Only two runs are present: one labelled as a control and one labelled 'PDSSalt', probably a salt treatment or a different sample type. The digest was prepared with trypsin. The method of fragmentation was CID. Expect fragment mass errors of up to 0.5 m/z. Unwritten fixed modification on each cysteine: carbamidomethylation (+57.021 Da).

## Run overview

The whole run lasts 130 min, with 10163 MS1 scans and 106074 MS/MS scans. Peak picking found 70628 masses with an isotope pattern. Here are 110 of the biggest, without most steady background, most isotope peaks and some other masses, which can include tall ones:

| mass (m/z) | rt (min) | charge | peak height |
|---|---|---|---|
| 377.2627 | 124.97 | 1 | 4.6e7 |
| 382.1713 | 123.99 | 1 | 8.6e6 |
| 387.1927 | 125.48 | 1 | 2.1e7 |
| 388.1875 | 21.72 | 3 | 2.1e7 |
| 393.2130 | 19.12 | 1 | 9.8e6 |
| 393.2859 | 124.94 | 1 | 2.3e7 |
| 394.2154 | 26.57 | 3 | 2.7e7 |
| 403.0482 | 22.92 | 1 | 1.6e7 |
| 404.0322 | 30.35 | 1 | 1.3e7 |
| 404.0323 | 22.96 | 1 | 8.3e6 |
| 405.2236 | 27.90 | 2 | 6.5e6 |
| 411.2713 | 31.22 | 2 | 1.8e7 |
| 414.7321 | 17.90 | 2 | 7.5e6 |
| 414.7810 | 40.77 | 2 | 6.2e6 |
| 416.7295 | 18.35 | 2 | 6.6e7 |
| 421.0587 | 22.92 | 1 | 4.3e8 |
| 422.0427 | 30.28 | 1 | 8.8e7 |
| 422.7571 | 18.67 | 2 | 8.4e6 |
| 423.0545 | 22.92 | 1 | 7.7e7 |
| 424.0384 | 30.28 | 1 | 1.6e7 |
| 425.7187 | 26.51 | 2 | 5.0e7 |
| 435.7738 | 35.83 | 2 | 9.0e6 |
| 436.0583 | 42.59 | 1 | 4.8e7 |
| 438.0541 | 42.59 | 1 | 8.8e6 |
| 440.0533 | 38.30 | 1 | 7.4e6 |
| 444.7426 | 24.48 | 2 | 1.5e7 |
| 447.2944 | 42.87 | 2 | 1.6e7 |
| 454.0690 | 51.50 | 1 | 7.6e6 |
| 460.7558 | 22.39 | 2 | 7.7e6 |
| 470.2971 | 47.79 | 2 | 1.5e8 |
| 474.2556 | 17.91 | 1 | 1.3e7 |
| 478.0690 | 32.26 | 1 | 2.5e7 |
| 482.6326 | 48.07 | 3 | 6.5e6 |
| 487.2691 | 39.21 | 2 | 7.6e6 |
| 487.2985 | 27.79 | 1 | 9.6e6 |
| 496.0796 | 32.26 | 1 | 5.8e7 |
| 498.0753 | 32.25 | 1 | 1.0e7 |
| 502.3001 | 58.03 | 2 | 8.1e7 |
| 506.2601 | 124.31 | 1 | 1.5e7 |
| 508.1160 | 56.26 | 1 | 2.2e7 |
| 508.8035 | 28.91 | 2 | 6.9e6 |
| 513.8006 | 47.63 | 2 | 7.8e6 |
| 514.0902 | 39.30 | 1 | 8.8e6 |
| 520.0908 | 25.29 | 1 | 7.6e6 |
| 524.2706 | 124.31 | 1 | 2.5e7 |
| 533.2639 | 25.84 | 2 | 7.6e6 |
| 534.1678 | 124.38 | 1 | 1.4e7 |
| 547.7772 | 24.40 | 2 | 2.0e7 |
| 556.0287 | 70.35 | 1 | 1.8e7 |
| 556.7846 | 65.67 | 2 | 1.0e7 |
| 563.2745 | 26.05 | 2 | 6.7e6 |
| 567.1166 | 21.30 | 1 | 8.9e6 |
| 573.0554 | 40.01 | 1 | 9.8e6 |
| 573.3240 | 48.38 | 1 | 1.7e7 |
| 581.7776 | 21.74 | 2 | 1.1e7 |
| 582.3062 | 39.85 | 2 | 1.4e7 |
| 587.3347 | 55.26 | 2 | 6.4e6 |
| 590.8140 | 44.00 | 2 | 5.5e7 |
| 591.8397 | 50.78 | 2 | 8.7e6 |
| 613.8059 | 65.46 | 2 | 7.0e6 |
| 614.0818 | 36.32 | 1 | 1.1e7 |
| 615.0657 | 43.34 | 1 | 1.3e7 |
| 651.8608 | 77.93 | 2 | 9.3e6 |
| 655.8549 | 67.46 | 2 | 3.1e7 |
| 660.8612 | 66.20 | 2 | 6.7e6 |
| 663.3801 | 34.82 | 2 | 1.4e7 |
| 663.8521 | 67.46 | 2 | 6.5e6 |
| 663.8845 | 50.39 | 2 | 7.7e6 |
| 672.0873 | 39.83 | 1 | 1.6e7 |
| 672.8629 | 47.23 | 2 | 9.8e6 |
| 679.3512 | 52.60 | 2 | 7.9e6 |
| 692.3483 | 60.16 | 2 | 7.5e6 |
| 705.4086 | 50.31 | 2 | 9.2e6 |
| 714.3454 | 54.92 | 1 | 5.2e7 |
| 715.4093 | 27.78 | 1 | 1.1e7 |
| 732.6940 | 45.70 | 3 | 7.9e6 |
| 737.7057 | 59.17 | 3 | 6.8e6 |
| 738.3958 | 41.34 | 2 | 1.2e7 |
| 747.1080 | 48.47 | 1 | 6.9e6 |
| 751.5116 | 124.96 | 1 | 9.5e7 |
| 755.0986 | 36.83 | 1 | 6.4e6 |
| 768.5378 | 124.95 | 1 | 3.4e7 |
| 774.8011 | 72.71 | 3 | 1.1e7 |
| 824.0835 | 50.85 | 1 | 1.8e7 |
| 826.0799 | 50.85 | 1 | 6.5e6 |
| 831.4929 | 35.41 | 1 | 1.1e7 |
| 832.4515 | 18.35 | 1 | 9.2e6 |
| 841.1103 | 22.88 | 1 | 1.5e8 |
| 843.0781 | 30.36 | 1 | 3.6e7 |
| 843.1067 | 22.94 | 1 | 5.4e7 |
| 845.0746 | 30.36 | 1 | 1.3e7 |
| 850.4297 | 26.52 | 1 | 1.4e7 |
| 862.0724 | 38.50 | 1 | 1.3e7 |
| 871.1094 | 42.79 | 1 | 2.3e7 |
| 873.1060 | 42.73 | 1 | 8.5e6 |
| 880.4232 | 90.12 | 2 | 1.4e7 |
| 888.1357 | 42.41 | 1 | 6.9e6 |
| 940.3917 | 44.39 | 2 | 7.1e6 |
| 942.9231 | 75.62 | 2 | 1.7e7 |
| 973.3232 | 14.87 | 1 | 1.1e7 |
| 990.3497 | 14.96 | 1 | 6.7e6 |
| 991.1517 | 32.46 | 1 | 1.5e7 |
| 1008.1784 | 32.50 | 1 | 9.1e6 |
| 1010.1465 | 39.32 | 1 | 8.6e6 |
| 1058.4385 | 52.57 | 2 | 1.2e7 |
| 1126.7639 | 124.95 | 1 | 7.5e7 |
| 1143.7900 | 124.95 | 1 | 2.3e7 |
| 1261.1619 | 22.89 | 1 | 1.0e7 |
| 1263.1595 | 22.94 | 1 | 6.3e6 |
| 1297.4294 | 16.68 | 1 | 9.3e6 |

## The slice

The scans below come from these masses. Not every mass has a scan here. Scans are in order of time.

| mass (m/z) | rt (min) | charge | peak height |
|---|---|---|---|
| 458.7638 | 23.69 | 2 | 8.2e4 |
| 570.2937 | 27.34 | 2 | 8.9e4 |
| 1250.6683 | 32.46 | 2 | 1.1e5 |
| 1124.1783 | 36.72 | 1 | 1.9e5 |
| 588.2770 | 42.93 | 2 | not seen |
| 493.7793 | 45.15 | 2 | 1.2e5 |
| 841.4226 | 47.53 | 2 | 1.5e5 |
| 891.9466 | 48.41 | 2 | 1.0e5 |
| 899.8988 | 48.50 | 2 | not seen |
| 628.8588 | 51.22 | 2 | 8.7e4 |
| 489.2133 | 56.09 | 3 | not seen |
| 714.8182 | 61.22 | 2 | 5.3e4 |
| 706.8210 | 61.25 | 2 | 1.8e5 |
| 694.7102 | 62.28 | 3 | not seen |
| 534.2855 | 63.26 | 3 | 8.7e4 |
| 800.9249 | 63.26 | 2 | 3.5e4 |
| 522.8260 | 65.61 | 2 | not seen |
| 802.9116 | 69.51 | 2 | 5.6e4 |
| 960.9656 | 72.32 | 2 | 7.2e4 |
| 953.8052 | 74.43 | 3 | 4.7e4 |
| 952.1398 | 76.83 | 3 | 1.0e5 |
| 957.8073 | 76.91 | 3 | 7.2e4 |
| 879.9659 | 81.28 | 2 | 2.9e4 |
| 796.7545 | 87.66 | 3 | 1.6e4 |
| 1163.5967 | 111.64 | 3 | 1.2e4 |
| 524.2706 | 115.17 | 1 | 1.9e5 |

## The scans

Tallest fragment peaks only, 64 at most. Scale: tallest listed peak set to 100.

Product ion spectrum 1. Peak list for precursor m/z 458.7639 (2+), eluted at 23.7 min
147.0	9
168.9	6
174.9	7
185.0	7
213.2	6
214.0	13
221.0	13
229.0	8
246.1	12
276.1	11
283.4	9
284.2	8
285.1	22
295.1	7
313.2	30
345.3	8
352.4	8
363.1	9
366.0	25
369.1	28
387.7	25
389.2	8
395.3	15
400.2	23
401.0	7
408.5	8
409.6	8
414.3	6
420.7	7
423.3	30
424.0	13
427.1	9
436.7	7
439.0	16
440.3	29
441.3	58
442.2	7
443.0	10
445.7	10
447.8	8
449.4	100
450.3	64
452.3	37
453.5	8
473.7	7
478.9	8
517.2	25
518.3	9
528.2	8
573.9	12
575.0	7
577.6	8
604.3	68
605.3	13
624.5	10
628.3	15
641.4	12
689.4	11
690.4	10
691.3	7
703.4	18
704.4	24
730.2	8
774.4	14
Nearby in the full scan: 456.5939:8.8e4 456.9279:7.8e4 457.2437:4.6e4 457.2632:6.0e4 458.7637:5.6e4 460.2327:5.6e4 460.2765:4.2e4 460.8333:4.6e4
Likeliest peptide: AAAVSGALTR
P(correct): 99%
Peak identities: [(174.9, "y1"), (214.0, "b3"), (276.1, "y2"), (285.1, "a4"), (295.1, "b4-H2O"), (313.2, "b4"), (352.4, "y7++"), (387.7, "y8++"), (389.2, "y3"), (400.2, "b5"), (401.0, "b5 isotope"), (423.3, "y9++"), (449.4, "prec-H2O++"), (517.2, "y5"), (518.3, "y5 isotope"), (528.2, "b7"), (604.3, "y6"), (605.3, "y6 isotope"), (641.4, "b8"), (703.4, "y7"), (774.4, "y8")]

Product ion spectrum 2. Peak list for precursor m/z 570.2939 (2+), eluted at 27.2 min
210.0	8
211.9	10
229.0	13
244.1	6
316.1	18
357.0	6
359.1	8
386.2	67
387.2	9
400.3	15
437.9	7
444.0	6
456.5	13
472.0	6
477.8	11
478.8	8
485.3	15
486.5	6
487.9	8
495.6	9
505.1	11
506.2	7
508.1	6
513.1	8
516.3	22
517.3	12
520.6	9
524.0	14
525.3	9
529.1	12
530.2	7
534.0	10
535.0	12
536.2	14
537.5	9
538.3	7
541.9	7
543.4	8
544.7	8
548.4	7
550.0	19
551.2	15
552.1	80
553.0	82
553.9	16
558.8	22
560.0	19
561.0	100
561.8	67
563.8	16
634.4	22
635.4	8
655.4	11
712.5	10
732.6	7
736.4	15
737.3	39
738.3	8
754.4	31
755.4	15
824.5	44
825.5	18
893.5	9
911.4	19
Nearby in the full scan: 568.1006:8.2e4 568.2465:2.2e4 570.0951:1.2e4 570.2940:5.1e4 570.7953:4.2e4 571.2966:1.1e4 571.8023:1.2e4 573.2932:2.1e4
Likeliest peptide: NNSPEIVPNR
P(correct): 90%
Peak identities: [(229.0, "b2"), (316.1, "b3"), (386.2, "y3"), (387.2, "y3 isotope"), (456.5, "y8++"), (485.3, "y4"), (561.0, "prec-H2O++"), (655.4, "b6"), (736.4, "b7-H2O"), (737.3, "b7-NH3"), (738.3, "b7-NH3 isotope"), (754.4, "b7"), (755.4, "b7 isotope"), (824.5, "y7"), (825.5, "y7 isotope"), (893.5, "y8-H2O"), (911.4, "y8")]

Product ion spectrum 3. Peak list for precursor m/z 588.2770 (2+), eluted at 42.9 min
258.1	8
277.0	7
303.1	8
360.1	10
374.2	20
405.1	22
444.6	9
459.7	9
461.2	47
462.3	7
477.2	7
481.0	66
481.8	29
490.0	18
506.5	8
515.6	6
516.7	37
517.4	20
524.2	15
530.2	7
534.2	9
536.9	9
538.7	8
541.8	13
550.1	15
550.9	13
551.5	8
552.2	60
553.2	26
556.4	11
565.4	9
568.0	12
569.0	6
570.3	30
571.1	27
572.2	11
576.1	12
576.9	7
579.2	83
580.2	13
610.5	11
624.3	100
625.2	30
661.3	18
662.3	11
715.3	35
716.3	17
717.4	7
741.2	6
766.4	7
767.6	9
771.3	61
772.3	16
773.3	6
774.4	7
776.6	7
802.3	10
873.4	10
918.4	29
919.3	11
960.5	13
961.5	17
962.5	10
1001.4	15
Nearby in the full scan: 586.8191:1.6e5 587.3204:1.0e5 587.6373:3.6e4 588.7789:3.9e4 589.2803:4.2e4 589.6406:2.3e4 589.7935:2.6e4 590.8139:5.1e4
Likeliest peptide: AGEFFYSAQR
P(correct): 99%
Peak identities: [(258.1, "b3"), (303.1, "y2"), (374.2, "y3"), (405.1, "b4"), (459.7, "y7++"), (461.2, "y4"), (462.3, "y4 isotope"), (524.2, "y8++ or a5"), (534.2, "b5-H2O"), (552.2, "b5"), (553.2, "b5 isotope"), (579.2, "prec-H2O++"), (624.3, "y5"), (625.2, "y5 isotope"), (715.3, "b6"), (716.3, "b6 isotope"), (771.3, "y6"), (772.3, "y6 isotope"), (802.3, "b7"), (873.4, "b8"), (918.4, "y7"), (919.3, "y7 isotope"), (1001.4, "b9")]

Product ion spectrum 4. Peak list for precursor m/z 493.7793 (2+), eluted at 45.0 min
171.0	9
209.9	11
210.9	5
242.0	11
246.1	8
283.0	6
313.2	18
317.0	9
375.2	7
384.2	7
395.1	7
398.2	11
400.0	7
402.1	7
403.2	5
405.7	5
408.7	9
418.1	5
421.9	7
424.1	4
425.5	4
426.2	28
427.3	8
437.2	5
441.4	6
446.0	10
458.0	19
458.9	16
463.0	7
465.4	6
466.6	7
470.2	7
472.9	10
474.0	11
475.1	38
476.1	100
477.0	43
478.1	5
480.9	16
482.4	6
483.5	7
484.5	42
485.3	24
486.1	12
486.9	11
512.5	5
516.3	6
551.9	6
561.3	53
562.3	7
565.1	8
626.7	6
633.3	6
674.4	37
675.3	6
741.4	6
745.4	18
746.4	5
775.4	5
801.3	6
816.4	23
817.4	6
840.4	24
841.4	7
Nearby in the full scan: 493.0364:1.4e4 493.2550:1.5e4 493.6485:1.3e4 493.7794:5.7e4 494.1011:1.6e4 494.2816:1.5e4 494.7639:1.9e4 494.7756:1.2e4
Likeliest peptide: GLAAIADEVK
P(correct): 99%
Peak identities: [(171.0, "b2"), (242.0, "b3"), (246.1, "y2"), (313.2, "b4"), (375.2, "y3"), (398.2, "a5"), (408.7, "y8++"), (426.2, "b5"), (427.3, "b5 isotope"), (484.5, "prec-H2O++"), (561.3, "y5"), (562.3, "y5 isotope"), (674.4, "y6"), (675.3, "y6 isotope"), (741.4, "b8"), (745.4, "y7"), (746.4, "y7 isotope"), (816.4, "y8"), (817.4, "y8 isotope"), (840.4, "b9"), (841.4, "b9 isotope")]

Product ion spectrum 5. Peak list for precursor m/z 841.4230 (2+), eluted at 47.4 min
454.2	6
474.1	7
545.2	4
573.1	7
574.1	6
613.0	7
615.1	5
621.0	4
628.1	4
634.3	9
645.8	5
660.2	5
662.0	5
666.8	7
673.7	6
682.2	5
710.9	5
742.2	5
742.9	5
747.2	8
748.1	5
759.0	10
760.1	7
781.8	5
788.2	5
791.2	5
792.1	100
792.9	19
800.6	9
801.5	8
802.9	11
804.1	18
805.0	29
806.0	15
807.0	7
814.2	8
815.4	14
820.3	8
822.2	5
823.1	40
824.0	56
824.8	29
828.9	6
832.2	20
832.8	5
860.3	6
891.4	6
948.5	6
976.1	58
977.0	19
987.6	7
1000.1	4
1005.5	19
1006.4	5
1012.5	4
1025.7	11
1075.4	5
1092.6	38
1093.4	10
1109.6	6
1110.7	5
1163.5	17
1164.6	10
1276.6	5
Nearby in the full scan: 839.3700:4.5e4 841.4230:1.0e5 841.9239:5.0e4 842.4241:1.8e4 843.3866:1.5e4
Likeliest peptide: IGANYASGGSGILDTTGK
P(correct): 99%
Peak identities: [(634.3, "y6"), (832.2, "prec-H2O++"), (891.4, "y9"), (948.5, "y10"), (1005.5, "y11"), (1006.4, "y11 isotope"), (1092.6, "y12"), (1093.4, "y12 isotope"), (1163.5, "y13"), (1164.6, "y13 isotope"), (1276.6, "b14")]

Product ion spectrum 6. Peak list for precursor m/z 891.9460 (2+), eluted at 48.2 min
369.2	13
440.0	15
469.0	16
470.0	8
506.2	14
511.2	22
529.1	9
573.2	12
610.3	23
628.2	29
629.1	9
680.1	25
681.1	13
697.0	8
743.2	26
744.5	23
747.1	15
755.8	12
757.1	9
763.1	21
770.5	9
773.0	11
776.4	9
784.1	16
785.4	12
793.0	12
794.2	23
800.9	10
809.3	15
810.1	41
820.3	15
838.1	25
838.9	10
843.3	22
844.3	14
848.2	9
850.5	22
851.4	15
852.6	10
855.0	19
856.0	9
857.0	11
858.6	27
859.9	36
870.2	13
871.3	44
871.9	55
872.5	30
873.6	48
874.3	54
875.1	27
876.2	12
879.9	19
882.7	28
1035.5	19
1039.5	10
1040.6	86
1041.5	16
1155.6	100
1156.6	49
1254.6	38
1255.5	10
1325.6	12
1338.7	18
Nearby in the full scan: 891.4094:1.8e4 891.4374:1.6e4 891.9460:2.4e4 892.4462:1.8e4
Likeliest peptide: EEQAAVDPAGAGEIAAGVK
P(correct): 90%
Peak identities: [(369.2, "b3-H2O"), (440.0, "b4-H2O"), (511.2, "b5-H2O"), (529.1, "b5"), (610.3, "b6-H2O"), (628.2, "b6"), (629.1, "b6 isotope"), (743.2, "b7"), (744.5, "y8"), (763.1, "y17++"), (872.5, "y10"), (1039.5, "b11"), (1040.6, "y12"), (1041.5, "y12 isotope"), (1155.6, "y13"), (1156.6, "y13 isotope"), (1254.6, "y14"), (1255.5, "y14 isotope"), (1325.6, "y15"), (1338.7, "b14")]

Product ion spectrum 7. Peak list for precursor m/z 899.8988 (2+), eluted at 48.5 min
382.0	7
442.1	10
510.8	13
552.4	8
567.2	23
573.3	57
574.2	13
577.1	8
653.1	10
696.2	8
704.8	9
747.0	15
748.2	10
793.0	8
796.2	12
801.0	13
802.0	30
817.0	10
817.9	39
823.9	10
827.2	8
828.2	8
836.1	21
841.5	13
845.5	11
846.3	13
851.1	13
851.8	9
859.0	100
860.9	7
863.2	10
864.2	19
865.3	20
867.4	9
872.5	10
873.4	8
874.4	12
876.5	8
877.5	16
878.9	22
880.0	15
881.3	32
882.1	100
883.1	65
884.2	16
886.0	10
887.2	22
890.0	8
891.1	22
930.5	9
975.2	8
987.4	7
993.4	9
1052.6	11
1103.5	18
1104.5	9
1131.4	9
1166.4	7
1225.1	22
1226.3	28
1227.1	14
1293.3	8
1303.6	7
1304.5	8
Likeliest peptide: (pyro)-QNGVNAEGCLFDQHAR
P(correct): 90%
Peak identities: [(382.0, "b4"), (552.4, "y9++"), (567.2, "b6"), (696.2, "b7"), (891.1, "prec-H2O++"), (1103.5, "y9"), (1104.5, "y9 isotope"), (1303.6, "y11")]

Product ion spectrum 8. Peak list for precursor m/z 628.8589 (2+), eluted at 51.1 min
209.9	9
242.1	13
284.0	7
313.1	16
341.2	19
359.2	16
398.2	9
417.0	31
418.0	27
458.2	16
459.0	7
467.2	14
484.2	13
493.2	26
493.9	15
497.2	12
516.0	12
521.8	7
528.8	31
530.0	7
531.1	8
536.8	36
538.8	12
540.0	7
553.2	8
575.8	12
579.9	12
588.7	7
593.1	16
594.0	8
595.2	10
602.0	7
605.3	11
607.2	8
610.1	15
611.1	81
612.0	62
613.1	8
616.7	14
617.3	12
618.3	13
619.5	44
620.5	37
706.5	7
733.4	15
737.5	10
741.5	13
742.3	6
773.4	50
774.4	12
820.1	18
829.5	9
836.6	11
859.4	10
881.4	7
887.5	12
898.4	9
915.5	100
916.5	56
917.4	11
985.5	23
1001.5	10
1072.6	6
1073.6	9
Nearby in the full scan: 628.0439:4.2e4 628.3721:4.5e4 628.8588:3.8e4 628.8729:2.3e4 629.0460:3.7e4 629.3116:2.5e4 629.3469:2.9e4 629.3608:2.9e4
Likeliest peptide: AIANNPAFVALR
P(correct): 99%
Peak identities: [(341.2, "y3-H2O"), (359.2, "y3"), (458.2, "y4"), (467.2, "b5-NH3"), (484.2, "b5"), (536.8, "y10++"), (553.2, "a6"), (605.3, "y5"), (619.5, "prec-H2O++"), (773.4, "y7"), (774.4, "y7 isotope"), (881.4, "b9-NH3"), (887.5, "y8"), (898.4, "b9"), (1001.5, "y9"), (1072.6, "y10")]

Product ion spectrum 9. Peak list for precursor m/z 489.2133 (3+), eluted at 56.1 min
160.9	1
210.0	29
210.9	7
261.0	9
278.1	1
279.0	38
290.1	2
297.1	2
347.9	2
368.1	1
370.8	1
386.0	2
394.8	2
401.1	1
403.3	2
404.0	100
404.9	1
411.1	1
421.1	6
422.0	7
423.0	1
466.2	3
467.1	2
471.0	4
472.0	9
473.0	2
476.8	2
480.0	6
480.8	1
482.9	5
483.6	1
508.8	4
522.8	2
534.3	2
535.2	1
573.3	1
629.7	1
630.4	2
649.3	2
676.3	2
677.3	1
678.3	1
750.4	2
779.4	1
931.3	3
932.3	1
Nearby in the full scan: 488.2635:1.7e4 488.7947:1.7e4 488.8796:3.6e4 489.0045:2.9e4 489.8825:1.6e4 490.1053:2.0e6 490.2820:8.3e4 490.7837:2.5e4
Likeliest peptide: LGDHFDMDLMDR picked at isotope +1
P(correct): 99%
Peak identities: [(421.1, "y3"), (466.2, "b8++"), (482.9, "prec-H2O+++"), (522.8, "b9++"), (931.3, "b8"), (932.3, "b8 isotope")]

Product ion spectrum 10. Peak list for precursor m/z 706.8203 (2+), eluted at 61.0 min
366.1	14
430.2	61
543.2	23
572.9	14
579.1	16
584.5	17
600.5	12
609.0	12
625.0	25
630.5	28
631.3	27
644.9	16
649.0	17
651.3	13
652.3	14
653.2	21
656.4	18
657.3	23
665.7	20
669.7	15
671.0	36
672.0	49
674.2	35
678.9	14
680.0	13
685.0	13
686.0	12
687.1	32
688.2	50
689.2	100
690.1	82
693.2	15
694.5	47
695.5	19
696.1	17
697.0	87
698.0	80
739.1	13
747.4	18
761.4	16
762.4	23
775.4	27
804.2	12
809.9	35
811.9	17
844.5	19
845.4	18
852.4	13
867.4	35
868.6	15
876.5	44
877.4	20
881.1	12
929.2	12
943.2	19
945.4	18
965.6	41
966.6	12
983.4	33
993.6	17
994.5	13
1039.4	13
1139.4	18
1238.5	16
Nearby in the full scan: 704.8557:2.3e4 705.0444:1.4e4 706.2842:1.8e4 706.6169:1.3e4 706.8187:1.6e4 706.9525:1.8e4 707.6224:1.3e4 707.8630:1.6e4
Likeliest peptide: DEEYDSMLGVVR
P(correct): 99%
Peak identities: [(430.2, "y4"), (543.2, "y5"), (652.3, "b5"), (657.3, "y6-NH3"), (674.2, "y6"), (739.1, "b6"), (761.4, "y7"), (876.5, "y8"), (877.4, "y8 isotope"), (983.4, "b8"), (1039.4, "y9"), (1139.4, "b10"), (1238.5, "b11")]

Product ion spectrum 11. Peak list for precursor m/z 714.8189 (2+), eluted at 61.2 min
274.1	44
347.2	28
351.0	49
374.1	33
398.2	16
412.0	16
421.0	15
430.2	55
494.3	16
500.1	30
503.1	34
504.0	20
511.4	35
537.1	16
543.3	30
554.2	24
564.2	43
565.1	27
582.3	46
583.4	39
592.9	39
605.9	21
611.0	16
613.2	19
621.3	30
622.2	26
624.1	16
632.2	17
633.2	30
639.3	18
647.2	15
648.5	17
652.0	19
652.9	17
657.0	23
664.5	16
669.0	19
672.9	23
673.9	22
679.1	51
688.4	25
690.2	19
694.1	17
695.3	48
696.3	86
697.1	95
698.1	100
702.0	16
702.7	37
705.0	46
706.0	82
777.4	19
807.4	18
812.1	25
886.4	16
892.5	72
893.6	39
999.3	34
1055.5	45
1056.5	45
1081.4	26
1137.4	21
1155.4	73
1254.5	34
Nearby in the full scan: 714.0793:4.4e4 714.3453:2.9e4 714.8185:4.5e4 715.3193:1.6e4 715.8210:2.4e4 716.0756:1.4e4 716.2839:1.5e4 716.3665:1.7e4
Against scan 10, this peptide measures about 16.00 Da heavier. Recurring here: scan 10's b5, y4 and y5. Moved by the same mass: scan 10's b8 to 999.3, b10 to 1155.4, b11 to 1254.5, y7 to 777.4, y8 to 892.5.
Likeliest peptide: DEEYDSM(ox)LGVVR
P(correct): 99%
Peak identities: [(274.1, "y2"), (374.1, "b3"), (430.2, "y4"), (537.1, "b4"), (543.3, "y5"), (592.9, "y10++"), (624.1, "a5"), (652.0, "b5"), (706.0, "prec-H2O++"), (777.4, "y7"), (892.5, "y8"), (893.6, "y8 isotope"), (999.3, "b8"), (1055.5, "y9"), (1137.4, "b10-H2O"), (1155.4, "b10"), (1254.5, "b11")]

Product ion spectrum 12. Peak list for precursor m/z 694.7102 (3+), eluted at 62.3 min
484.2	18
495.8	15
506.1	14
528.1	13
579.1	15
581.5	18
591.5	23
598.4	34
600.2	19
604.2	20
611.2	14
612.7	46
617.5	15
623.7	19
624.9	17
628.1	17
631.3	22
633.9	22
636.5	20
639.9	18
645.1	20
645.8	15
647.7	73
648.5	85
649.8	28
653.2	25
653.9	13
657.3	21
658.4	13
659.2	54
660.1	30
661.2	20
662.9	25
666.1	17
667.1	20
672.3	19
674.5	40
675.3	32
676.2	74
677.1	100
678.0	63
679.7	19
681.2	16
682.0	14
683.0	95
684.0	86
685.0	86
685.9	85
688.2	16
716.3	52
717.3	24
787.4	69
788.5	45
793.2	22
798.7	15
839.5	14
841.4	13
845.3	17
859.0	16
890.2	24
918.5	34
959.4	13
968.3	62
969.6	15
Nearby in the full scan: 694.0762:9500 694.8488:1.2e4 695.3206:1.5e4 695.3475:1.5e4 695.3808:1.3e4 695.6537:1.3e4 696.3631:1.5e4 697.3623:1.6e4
Likeliest peptide: GAVLSHANFIANVAGQDLGVK picked at isotope +1
P(correct): 99%
Peak identities: [(598.4, "b12++"), (647.7, "b13++"), (659.2, "y6"), (660.1, "y6 isotope"), (716.3, "y7"), (717.3, "y7 isotope"), (787.4, "y8"), (788.5, "y8 isotope"), (890.2, "b18++"), (918.5, "b19++"), (968.3, "b20++")]

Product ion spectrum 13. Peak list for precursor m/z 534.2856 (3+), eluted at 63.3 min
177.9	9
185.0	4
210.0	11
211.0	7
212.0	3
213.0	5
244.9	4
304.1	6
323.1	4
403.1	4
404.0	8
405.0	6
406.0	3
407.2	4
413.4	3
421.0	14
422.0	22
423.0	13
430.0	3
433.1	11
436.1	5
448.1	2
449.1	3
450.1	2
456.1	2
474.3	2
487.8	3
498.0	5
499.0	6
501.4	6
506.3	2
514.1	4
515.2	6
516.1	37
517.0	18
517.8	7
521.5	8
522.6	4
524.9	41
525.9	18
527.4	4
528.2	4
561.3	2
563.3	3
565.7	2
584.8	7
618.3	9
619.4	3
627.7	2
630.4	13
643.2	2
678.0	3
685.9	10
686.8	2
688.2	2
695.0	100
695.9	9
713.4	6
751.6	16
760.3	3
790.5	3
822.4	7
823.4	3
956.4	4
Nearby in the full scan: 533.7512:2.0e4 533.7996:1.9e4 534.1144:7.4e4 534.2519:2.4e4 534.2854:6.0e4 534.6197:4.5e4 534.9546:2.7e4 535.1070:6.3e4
Likeliest peptide: VLEEEIKDLVEER
P(correct): 99%
Peak identities: [(213.0, "b2"), (304.1, "y2"), (421.0, "b7++ or y10+++"), (433.1, "y3"), (515.2, "y4-NH3"), (584.8, "b10++"), (630.4, "y10++"), (685.9, "y11-H2O++"), (695.0, "y11++"), (713.4, "b6"), (751.6, "y12++"), (760.3, "y6"), (956.4, "b8")]

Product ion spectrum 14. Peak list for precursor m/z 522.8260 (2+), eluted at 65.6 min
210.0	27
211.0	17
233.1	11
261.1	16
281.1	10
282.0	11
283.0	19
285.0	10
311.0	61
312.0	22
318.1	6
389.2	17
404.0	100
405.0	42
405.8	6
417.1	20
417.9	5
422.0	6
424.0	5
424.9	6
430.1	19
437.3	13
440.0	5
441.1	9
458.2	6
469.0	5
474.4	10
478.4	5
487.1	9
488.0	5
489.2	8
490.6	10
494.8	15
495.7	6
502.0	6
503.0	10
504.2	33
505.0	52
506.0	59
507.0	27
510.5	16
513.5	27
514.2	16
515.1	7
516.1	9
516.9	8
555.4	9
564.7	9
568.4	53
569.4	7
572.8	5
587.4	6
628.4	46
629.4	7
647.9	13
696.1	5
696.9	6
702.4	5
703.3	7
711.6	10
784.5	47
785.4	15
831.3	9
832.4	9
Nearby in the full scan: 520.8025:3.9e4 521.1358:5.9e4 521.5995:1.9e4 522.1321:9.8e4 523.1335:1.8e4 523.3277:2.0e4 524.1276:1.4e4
Likeliest peptide: FLGVGLPTLK
P(correct): 98%
Peak identities: [(233.1, "a2"), (261.1, "b2"), (318.1, "b3"), (389.2, "a4"), (417.1, "b4"), (417.9, "b4 isotope"), (458.2, "y4"), (474.4, "b5"), (587.4, "b6"), (628.4, "y6"), (629.4, "y6 isotope"), (784.5, "y8")]

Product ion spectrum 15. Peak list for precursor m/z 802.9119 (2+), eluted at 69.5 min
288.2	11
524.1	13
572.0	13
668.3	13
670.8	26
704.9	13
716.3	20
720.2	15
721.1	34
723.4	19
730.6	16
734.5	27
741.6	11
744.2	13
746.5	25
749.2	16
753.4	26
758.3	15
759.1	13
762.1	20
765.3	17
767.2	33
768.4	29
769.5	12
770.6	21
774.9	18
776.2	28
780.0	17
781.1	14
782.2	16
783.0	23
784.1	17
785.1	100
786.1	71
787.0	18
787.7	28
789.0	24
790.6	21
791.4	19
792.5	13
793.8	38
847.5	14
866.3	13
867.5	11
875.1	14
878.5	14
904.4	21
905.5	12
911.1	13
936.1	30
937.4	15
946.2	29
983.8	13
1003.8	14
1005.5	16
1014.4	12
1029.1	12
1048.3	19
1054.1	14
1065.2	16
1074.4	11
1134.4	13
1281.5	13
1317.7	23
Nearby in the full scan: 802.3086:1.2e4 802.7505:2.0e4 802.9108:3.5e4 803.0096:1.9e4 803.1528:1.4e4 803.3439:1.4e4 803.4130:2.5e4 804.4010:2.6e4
Likeliest peptide: LPLFETGITDDDLR
P(correct): 90%
Peak identities: [(288.2, "y2"), (716.3, "y6-H2O"), (734.5, "y6"), (746.5, "y13++"), (758.3, "b7"), (793.8, "prec-H2O++"), (847.5, "y7"), (904.4, "y8"), (905.5, "y8 isotope"), (1005.5, "y9"), (1134.4, "y10"), (1281.5, "y11"), (1317.7, "b12")]

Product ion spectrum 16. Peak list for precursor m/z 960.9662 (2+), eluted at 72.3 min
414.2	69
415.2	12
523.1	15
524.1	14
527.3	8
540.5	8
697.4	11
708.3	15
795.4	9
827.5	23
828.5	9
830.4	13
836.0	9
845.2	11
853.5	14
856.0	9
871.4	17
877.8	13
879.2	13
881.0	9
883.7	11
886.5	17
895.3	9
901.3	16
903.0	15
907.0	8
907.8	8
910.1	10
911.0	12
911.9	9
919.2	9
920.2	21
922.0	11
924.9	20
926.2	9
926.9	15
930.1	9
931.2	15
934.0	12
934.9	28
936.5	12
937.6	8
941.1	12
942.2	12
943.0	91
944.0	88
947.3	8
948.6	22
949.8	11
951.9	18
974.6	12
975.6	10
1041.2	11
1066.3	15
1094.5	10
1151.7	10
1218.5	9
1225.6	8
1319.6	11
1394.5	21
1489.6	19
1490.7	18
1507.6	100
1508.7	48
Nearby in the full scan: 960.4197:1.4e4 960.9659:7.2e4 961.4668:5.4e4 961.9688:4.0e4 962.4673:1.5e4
Likeliest peptide: MLIDETDEFGNEIPLGK
P(correct): 99%
Peak identities: [(414.2, "y4"), (415.2, "y4 isotope"), (527.3, "y5"), (827.5, "y8"), (828.5, "y8 isotope"), (947.3, "b8"), (951.9, "prec-H2O++"), (974.6, "y9"), (1094.5, "b9"), (1218.5, "y11"), (1319.6, "y12"), (1394.5, "b12"), (1489.6, "b13-H2O"), (1490.7, "b13-H2O isotope"), (1507.6, "b13"), (1508.7, "b13 isotope")]

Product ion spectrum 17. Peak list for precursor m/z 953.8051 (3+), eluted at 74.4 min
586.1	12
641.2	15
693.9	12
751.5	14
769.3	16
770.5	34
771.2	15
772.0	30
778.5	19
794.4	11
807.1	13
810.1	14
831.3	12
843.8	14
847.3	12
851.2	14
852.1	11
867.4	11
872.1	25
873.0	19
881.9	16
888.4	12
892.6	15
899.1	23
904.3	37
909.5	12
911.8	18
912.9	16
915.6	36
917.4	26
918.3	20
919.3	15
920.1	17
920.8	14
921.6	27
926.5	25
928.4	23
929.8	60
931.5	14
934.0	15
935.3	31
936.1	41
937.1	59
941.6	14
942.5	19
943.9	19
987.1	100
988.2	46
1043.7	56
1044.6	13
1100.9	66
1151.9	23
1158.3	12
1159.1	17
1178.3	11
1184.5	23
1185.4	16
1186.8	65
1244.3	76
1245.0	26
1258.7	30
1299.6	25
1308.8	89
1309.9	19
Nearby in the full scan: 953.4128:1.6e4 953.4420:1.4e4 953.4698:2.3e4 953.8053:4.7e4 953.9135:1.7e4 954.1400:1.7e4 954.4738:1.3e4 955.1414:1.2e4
Likeliest peptide: LEEDGDNIDTTLSLALVDAARPGTTDR picked at isotope +1
P(correct): 90%
Peak identities: [(641.2, "b6-H2O"), (772.0, "y15++"), (794.4, "b15++"), (851.2, "b16++"), (929.8, "y18++"), (987.1, "y19++"), (1043.7, "y20++"), (1100.9, "y21++"), (1158.3, "y22++"), (1184.5, "b23++"), (1186.8, "y23++"), (1244.3, "y24++"), (1299.6, "b12-NH3 or y25-H2O++"), (1308.8, "y25++")]

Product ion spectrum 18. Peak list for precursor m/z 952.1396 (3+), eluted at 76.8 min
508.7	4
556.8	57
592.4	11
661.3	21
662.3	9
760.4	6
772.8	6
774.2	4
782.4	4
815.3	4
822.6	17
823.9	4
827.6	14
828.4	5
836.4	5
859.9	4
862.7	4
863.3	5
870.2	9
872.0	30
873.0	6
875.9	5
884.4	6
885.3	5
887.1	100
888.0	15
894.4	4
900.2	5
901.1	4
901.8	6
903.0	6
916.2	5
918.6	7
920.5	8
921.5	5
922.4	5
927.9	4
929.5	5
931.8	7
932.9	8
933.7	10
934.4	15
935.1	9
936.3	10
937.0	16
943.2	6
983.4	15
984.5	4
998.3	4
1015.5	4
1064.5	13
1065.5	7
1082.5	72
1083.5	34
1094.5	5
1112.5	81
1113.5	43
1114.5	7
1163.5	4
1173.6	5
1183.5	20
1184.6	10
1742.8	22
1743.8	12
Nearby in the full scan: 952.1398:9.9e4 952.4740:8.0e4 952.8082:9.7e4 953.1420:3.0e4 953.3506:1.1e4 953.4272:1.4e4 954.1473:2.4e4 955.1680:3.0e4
Likeliest peptide: IQTPTDEVVVPYDTLAPPPEDLDAMK
P(correct): 90%
Peak identities: [(556.8, "y10++"), (592.4, "y11++"), (827.6, "b15-H2O++"), (836.4, "b15++"), (872.0, "b16++"), (884.4, "b8"), (887.1, "y16++"), (920.5, "b17++"), (936.3, "y17++"), (983.4, "b9"), (984.5, "b9 isotope"), (998.3, "y9-NH3"), (1015.5, "y9"), (1064.5, "b10-H2O"), (1082.5, "b10"), (1083.5, "b10 isotope"), (1094.5, "y10-H2O"), (1112.5, "y10"), (1113.5, "y10 isotope"), (1183.5, "y11"), (1184.6, "y11 isotope"), (1742.8, "b16"), (1743.8, "b16 isotope")]

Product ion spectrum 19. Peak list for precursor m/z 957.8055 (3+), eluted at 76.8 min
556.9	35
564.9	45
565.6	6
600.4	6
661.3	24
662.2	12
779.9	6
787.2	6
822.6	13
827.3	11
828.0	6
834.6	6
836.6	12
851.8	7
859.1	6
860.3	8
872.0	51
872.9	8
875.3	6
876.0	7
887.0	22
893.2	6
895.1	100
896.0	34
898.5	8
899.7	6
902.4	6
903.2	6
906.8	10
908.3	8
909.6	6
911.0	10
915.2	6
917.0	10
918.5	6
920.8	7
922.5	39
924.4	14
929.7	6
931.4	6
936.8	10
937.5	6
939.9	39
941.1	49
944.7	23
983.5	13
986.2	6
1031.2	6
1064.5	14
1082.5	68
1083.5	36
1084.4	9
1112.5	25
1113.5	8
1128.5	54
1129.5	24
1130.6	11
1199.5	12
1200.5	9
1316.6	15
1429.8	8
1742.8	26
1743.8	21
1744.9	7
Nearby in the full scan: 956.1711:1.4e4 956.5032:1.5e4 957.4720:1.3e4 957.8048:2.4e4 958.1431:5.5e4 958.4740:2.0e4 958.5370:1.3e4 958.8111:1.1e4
Likeliest peptide: IQTPTDEVVVPYDTLAPPPEDLDAM(ox)K picked at isotope +1
P(correct): 60%
Peak identities: [(564.9, "y10++"), (600.4, "y11++"), (779.9, "b14++"), (827.3, "b15-H2O++"), (836.6, "b15++"), (872.0, "b16++"), (895.1, "y16++"), (944.7, "y17++"), (983.5, "b9"), (1064.5, "b10-H2O"), (1082.5, "b10"), (1083.5, "b10 isotope"), (1128.5, "y10"), (1129.5, "y10 isotope"), (1199.5, "y11"), (1200.5, "y11 isotope"), (1742.8, "b16"), (1743.8, "b16 isotope")]

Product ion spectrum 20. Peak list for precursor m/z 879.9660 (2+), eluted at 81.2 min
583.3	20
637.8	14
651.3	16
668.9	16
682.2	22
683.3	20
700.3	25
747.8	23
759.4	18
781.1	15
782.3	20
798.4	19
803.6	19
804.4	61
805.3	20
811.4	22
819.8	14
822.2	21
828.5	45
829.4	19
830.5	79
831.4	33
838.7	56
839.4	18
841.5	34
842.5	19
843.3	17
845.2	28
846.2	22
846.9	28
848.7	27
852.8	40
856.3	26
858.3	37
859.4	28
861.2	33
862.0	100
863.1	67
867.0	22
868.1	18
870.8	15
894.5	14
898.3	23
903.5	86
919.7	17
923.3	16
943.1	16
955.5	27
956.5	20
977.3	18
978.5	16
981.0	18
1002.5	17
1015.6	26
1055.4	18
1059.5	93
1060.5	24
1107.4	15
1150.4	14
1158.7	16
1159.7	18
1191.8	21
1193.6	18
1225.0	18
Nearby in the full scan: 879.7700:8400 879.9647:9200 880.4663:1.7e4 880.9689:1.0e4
Likeliest peptide: SIDGDLVGVVGDSWVLK
P(correct): 90%
Peak identities: [(583.3, "b6-H2O"), (700.3, "b7"), (804.4, "y7"), (805.3, "y7 isotope"), (903.5, "y8"), (955.5, "b10"), (956.5, "b10 isotope"), (1002.5, "y9"), (1059.5, "y10"), (1060.5, "y10 isotope"), (1158.7, "y11")]

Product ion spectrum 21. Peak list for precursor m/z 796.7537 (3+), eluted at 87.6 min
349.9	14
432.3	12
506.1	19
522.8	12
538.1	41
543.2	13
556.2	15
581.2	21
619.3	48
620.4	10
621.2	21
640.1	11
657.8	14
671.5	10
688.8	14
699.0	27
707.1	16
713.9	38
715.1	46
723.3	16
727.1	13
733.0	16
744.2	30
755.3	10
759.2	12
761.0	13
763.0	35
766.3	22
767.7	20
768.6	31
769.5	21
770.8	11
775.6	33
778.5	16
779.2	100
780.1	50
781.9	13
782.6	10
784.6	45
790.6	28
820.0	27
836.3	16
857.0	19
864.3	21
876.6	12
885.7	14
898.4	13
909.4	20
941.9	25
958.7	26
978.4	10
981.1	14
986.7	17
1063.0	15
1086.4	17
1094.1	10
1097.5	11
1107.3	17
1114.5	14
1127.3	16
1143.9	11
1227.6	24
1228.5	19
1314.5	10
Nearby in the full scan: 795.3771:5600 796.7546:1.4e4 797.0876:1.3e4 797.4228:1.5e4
Likeliest peptide: NLSLEDSELLLSPISSALGSGSAK
P(correct): 90%
Peak identities: [(506.1, "y6"), (538.1, "y12++"), (581.2, "y13++"), (619.3, "y7"), (620.4, "y7 isotope"), (657.8, "b12++"), (759.2, "b7"), (763.0, "b14++"), (864.3, "y10"), (876.6, "b17-H2O++"), (885.7, "b17++"), (941.9, "b18++"), (981.1, "y20++"), (1086.4, "b22++ or a10"), (1097.5, "b10-NH3"), (1114.5, "b10"), (1227.6, "b11"), (1228.5, "b11 isotope"), (1314.5, "b12")]

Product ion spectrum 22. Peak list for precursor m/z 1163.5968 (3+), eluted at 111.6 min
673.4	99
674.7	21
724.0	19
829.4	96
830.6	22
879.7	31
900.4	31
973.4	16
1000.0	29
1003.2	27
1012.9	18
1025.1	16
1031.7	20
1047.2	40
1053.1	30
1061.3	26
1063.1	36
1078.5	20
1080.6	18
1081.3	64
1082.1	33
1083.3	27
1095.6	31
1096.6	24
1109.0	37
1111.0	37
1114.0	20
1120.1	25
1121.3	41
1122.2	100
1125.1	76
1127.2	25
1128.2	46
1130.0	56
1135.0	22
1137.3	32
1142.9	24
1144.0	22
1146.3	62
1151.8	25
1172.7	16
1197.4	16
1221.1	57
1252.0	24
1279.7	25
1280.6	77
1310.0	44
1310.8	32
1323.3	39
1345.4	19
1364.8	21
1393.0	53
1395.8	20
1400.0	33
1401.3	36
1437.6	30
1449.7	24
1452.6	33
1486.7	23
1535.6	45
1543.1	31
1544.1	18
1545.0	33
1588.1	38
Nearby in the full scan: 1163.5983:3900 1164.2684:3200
Likeliest peptide: SNIPANNSALIAIIADEDTVTGFLM(ox)AGVGNVDLR picked at isotope +1
P(correct): 90%
Peak identities: [(673.4, "y6"), (829.4, "y8"), (830.6, "y8 isotope"), (900.4, "y9"), (1003.2, "b20-H2O++"), (1012.9, "y19++"), (1078.5, "b11-NH3"), (1095.6, "b11"), (1096.6, "b11 isotope"), (1197.4, "y23++"), (1221.1, "b24++"), (1279.7, "b13"), (1364.8, "y13"), (1543.1, "b31++")]

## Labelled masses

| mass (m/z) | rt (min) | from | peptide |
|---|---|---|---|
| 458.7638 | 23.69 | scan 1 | AAAVSGALTR |
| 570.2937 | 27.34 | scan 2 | NNSPEIVPNR |
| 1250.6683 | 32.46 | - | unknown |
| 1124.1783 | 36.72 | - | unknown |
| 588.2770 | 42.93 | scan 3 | AGEFFYSAQR |
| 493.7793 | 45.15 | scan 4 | GLAAIADEVK |
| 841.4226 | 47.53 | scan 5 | IGANYASGGSGILDTTGK |
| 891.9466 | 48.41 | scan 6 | EEQAAVDPAGAGEIAAGVK |
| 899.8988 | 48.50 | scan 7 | (pyro)-QNGVNAEGCLFDQHAR |
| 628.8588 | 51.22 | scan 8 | AIANNPAFVALR |
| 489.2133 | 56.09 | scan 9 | LGDHFDMDLMDR picked at isotope +1 |
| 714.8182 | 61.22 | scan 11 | DEEYDSM(ox)LGVVR |
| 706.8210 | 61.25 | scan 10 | DEEYDSMLGVVR |
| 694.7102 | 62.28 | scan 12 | GAVLSHANFIANVAGQDLGVK picked at isotope +1 |
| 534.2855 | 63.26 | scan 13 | VLEEEIKDLVEER |
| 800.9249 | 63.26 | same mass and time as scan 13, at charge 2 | VLEEEIKDLVEER |
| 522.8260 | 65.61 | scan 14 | FLGVGLPTLK |
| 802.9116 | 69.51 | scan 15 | LPLFETGITDDDLR |
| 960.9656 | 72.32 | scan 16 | MLIDETDEFGNEIPLGK |
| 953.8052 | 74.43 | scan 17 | LEEDGDNIDTTLSLALVDAARPGTTDR picked at isotope +1 |
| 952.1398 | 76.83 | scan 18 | IQTPTDEVVVPYDTLAPPPEDLDAMK |
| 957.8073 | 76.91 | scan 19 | IQTPTDEVVVPYDTLAPPPEDLDAM(ox)K picked at isotope +1 (uncertain) |
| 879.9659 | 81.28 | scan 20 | SIDGDLVGVVGDSWVLK |
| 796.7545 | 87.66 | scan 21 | NLSLEDSELLLSPISSALGSGSAK |
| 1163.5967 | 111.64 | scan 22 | SNIPANNSALIAIIADEDTVTGFLM(ox)AGVGNVDLR picked at isotope +1 |
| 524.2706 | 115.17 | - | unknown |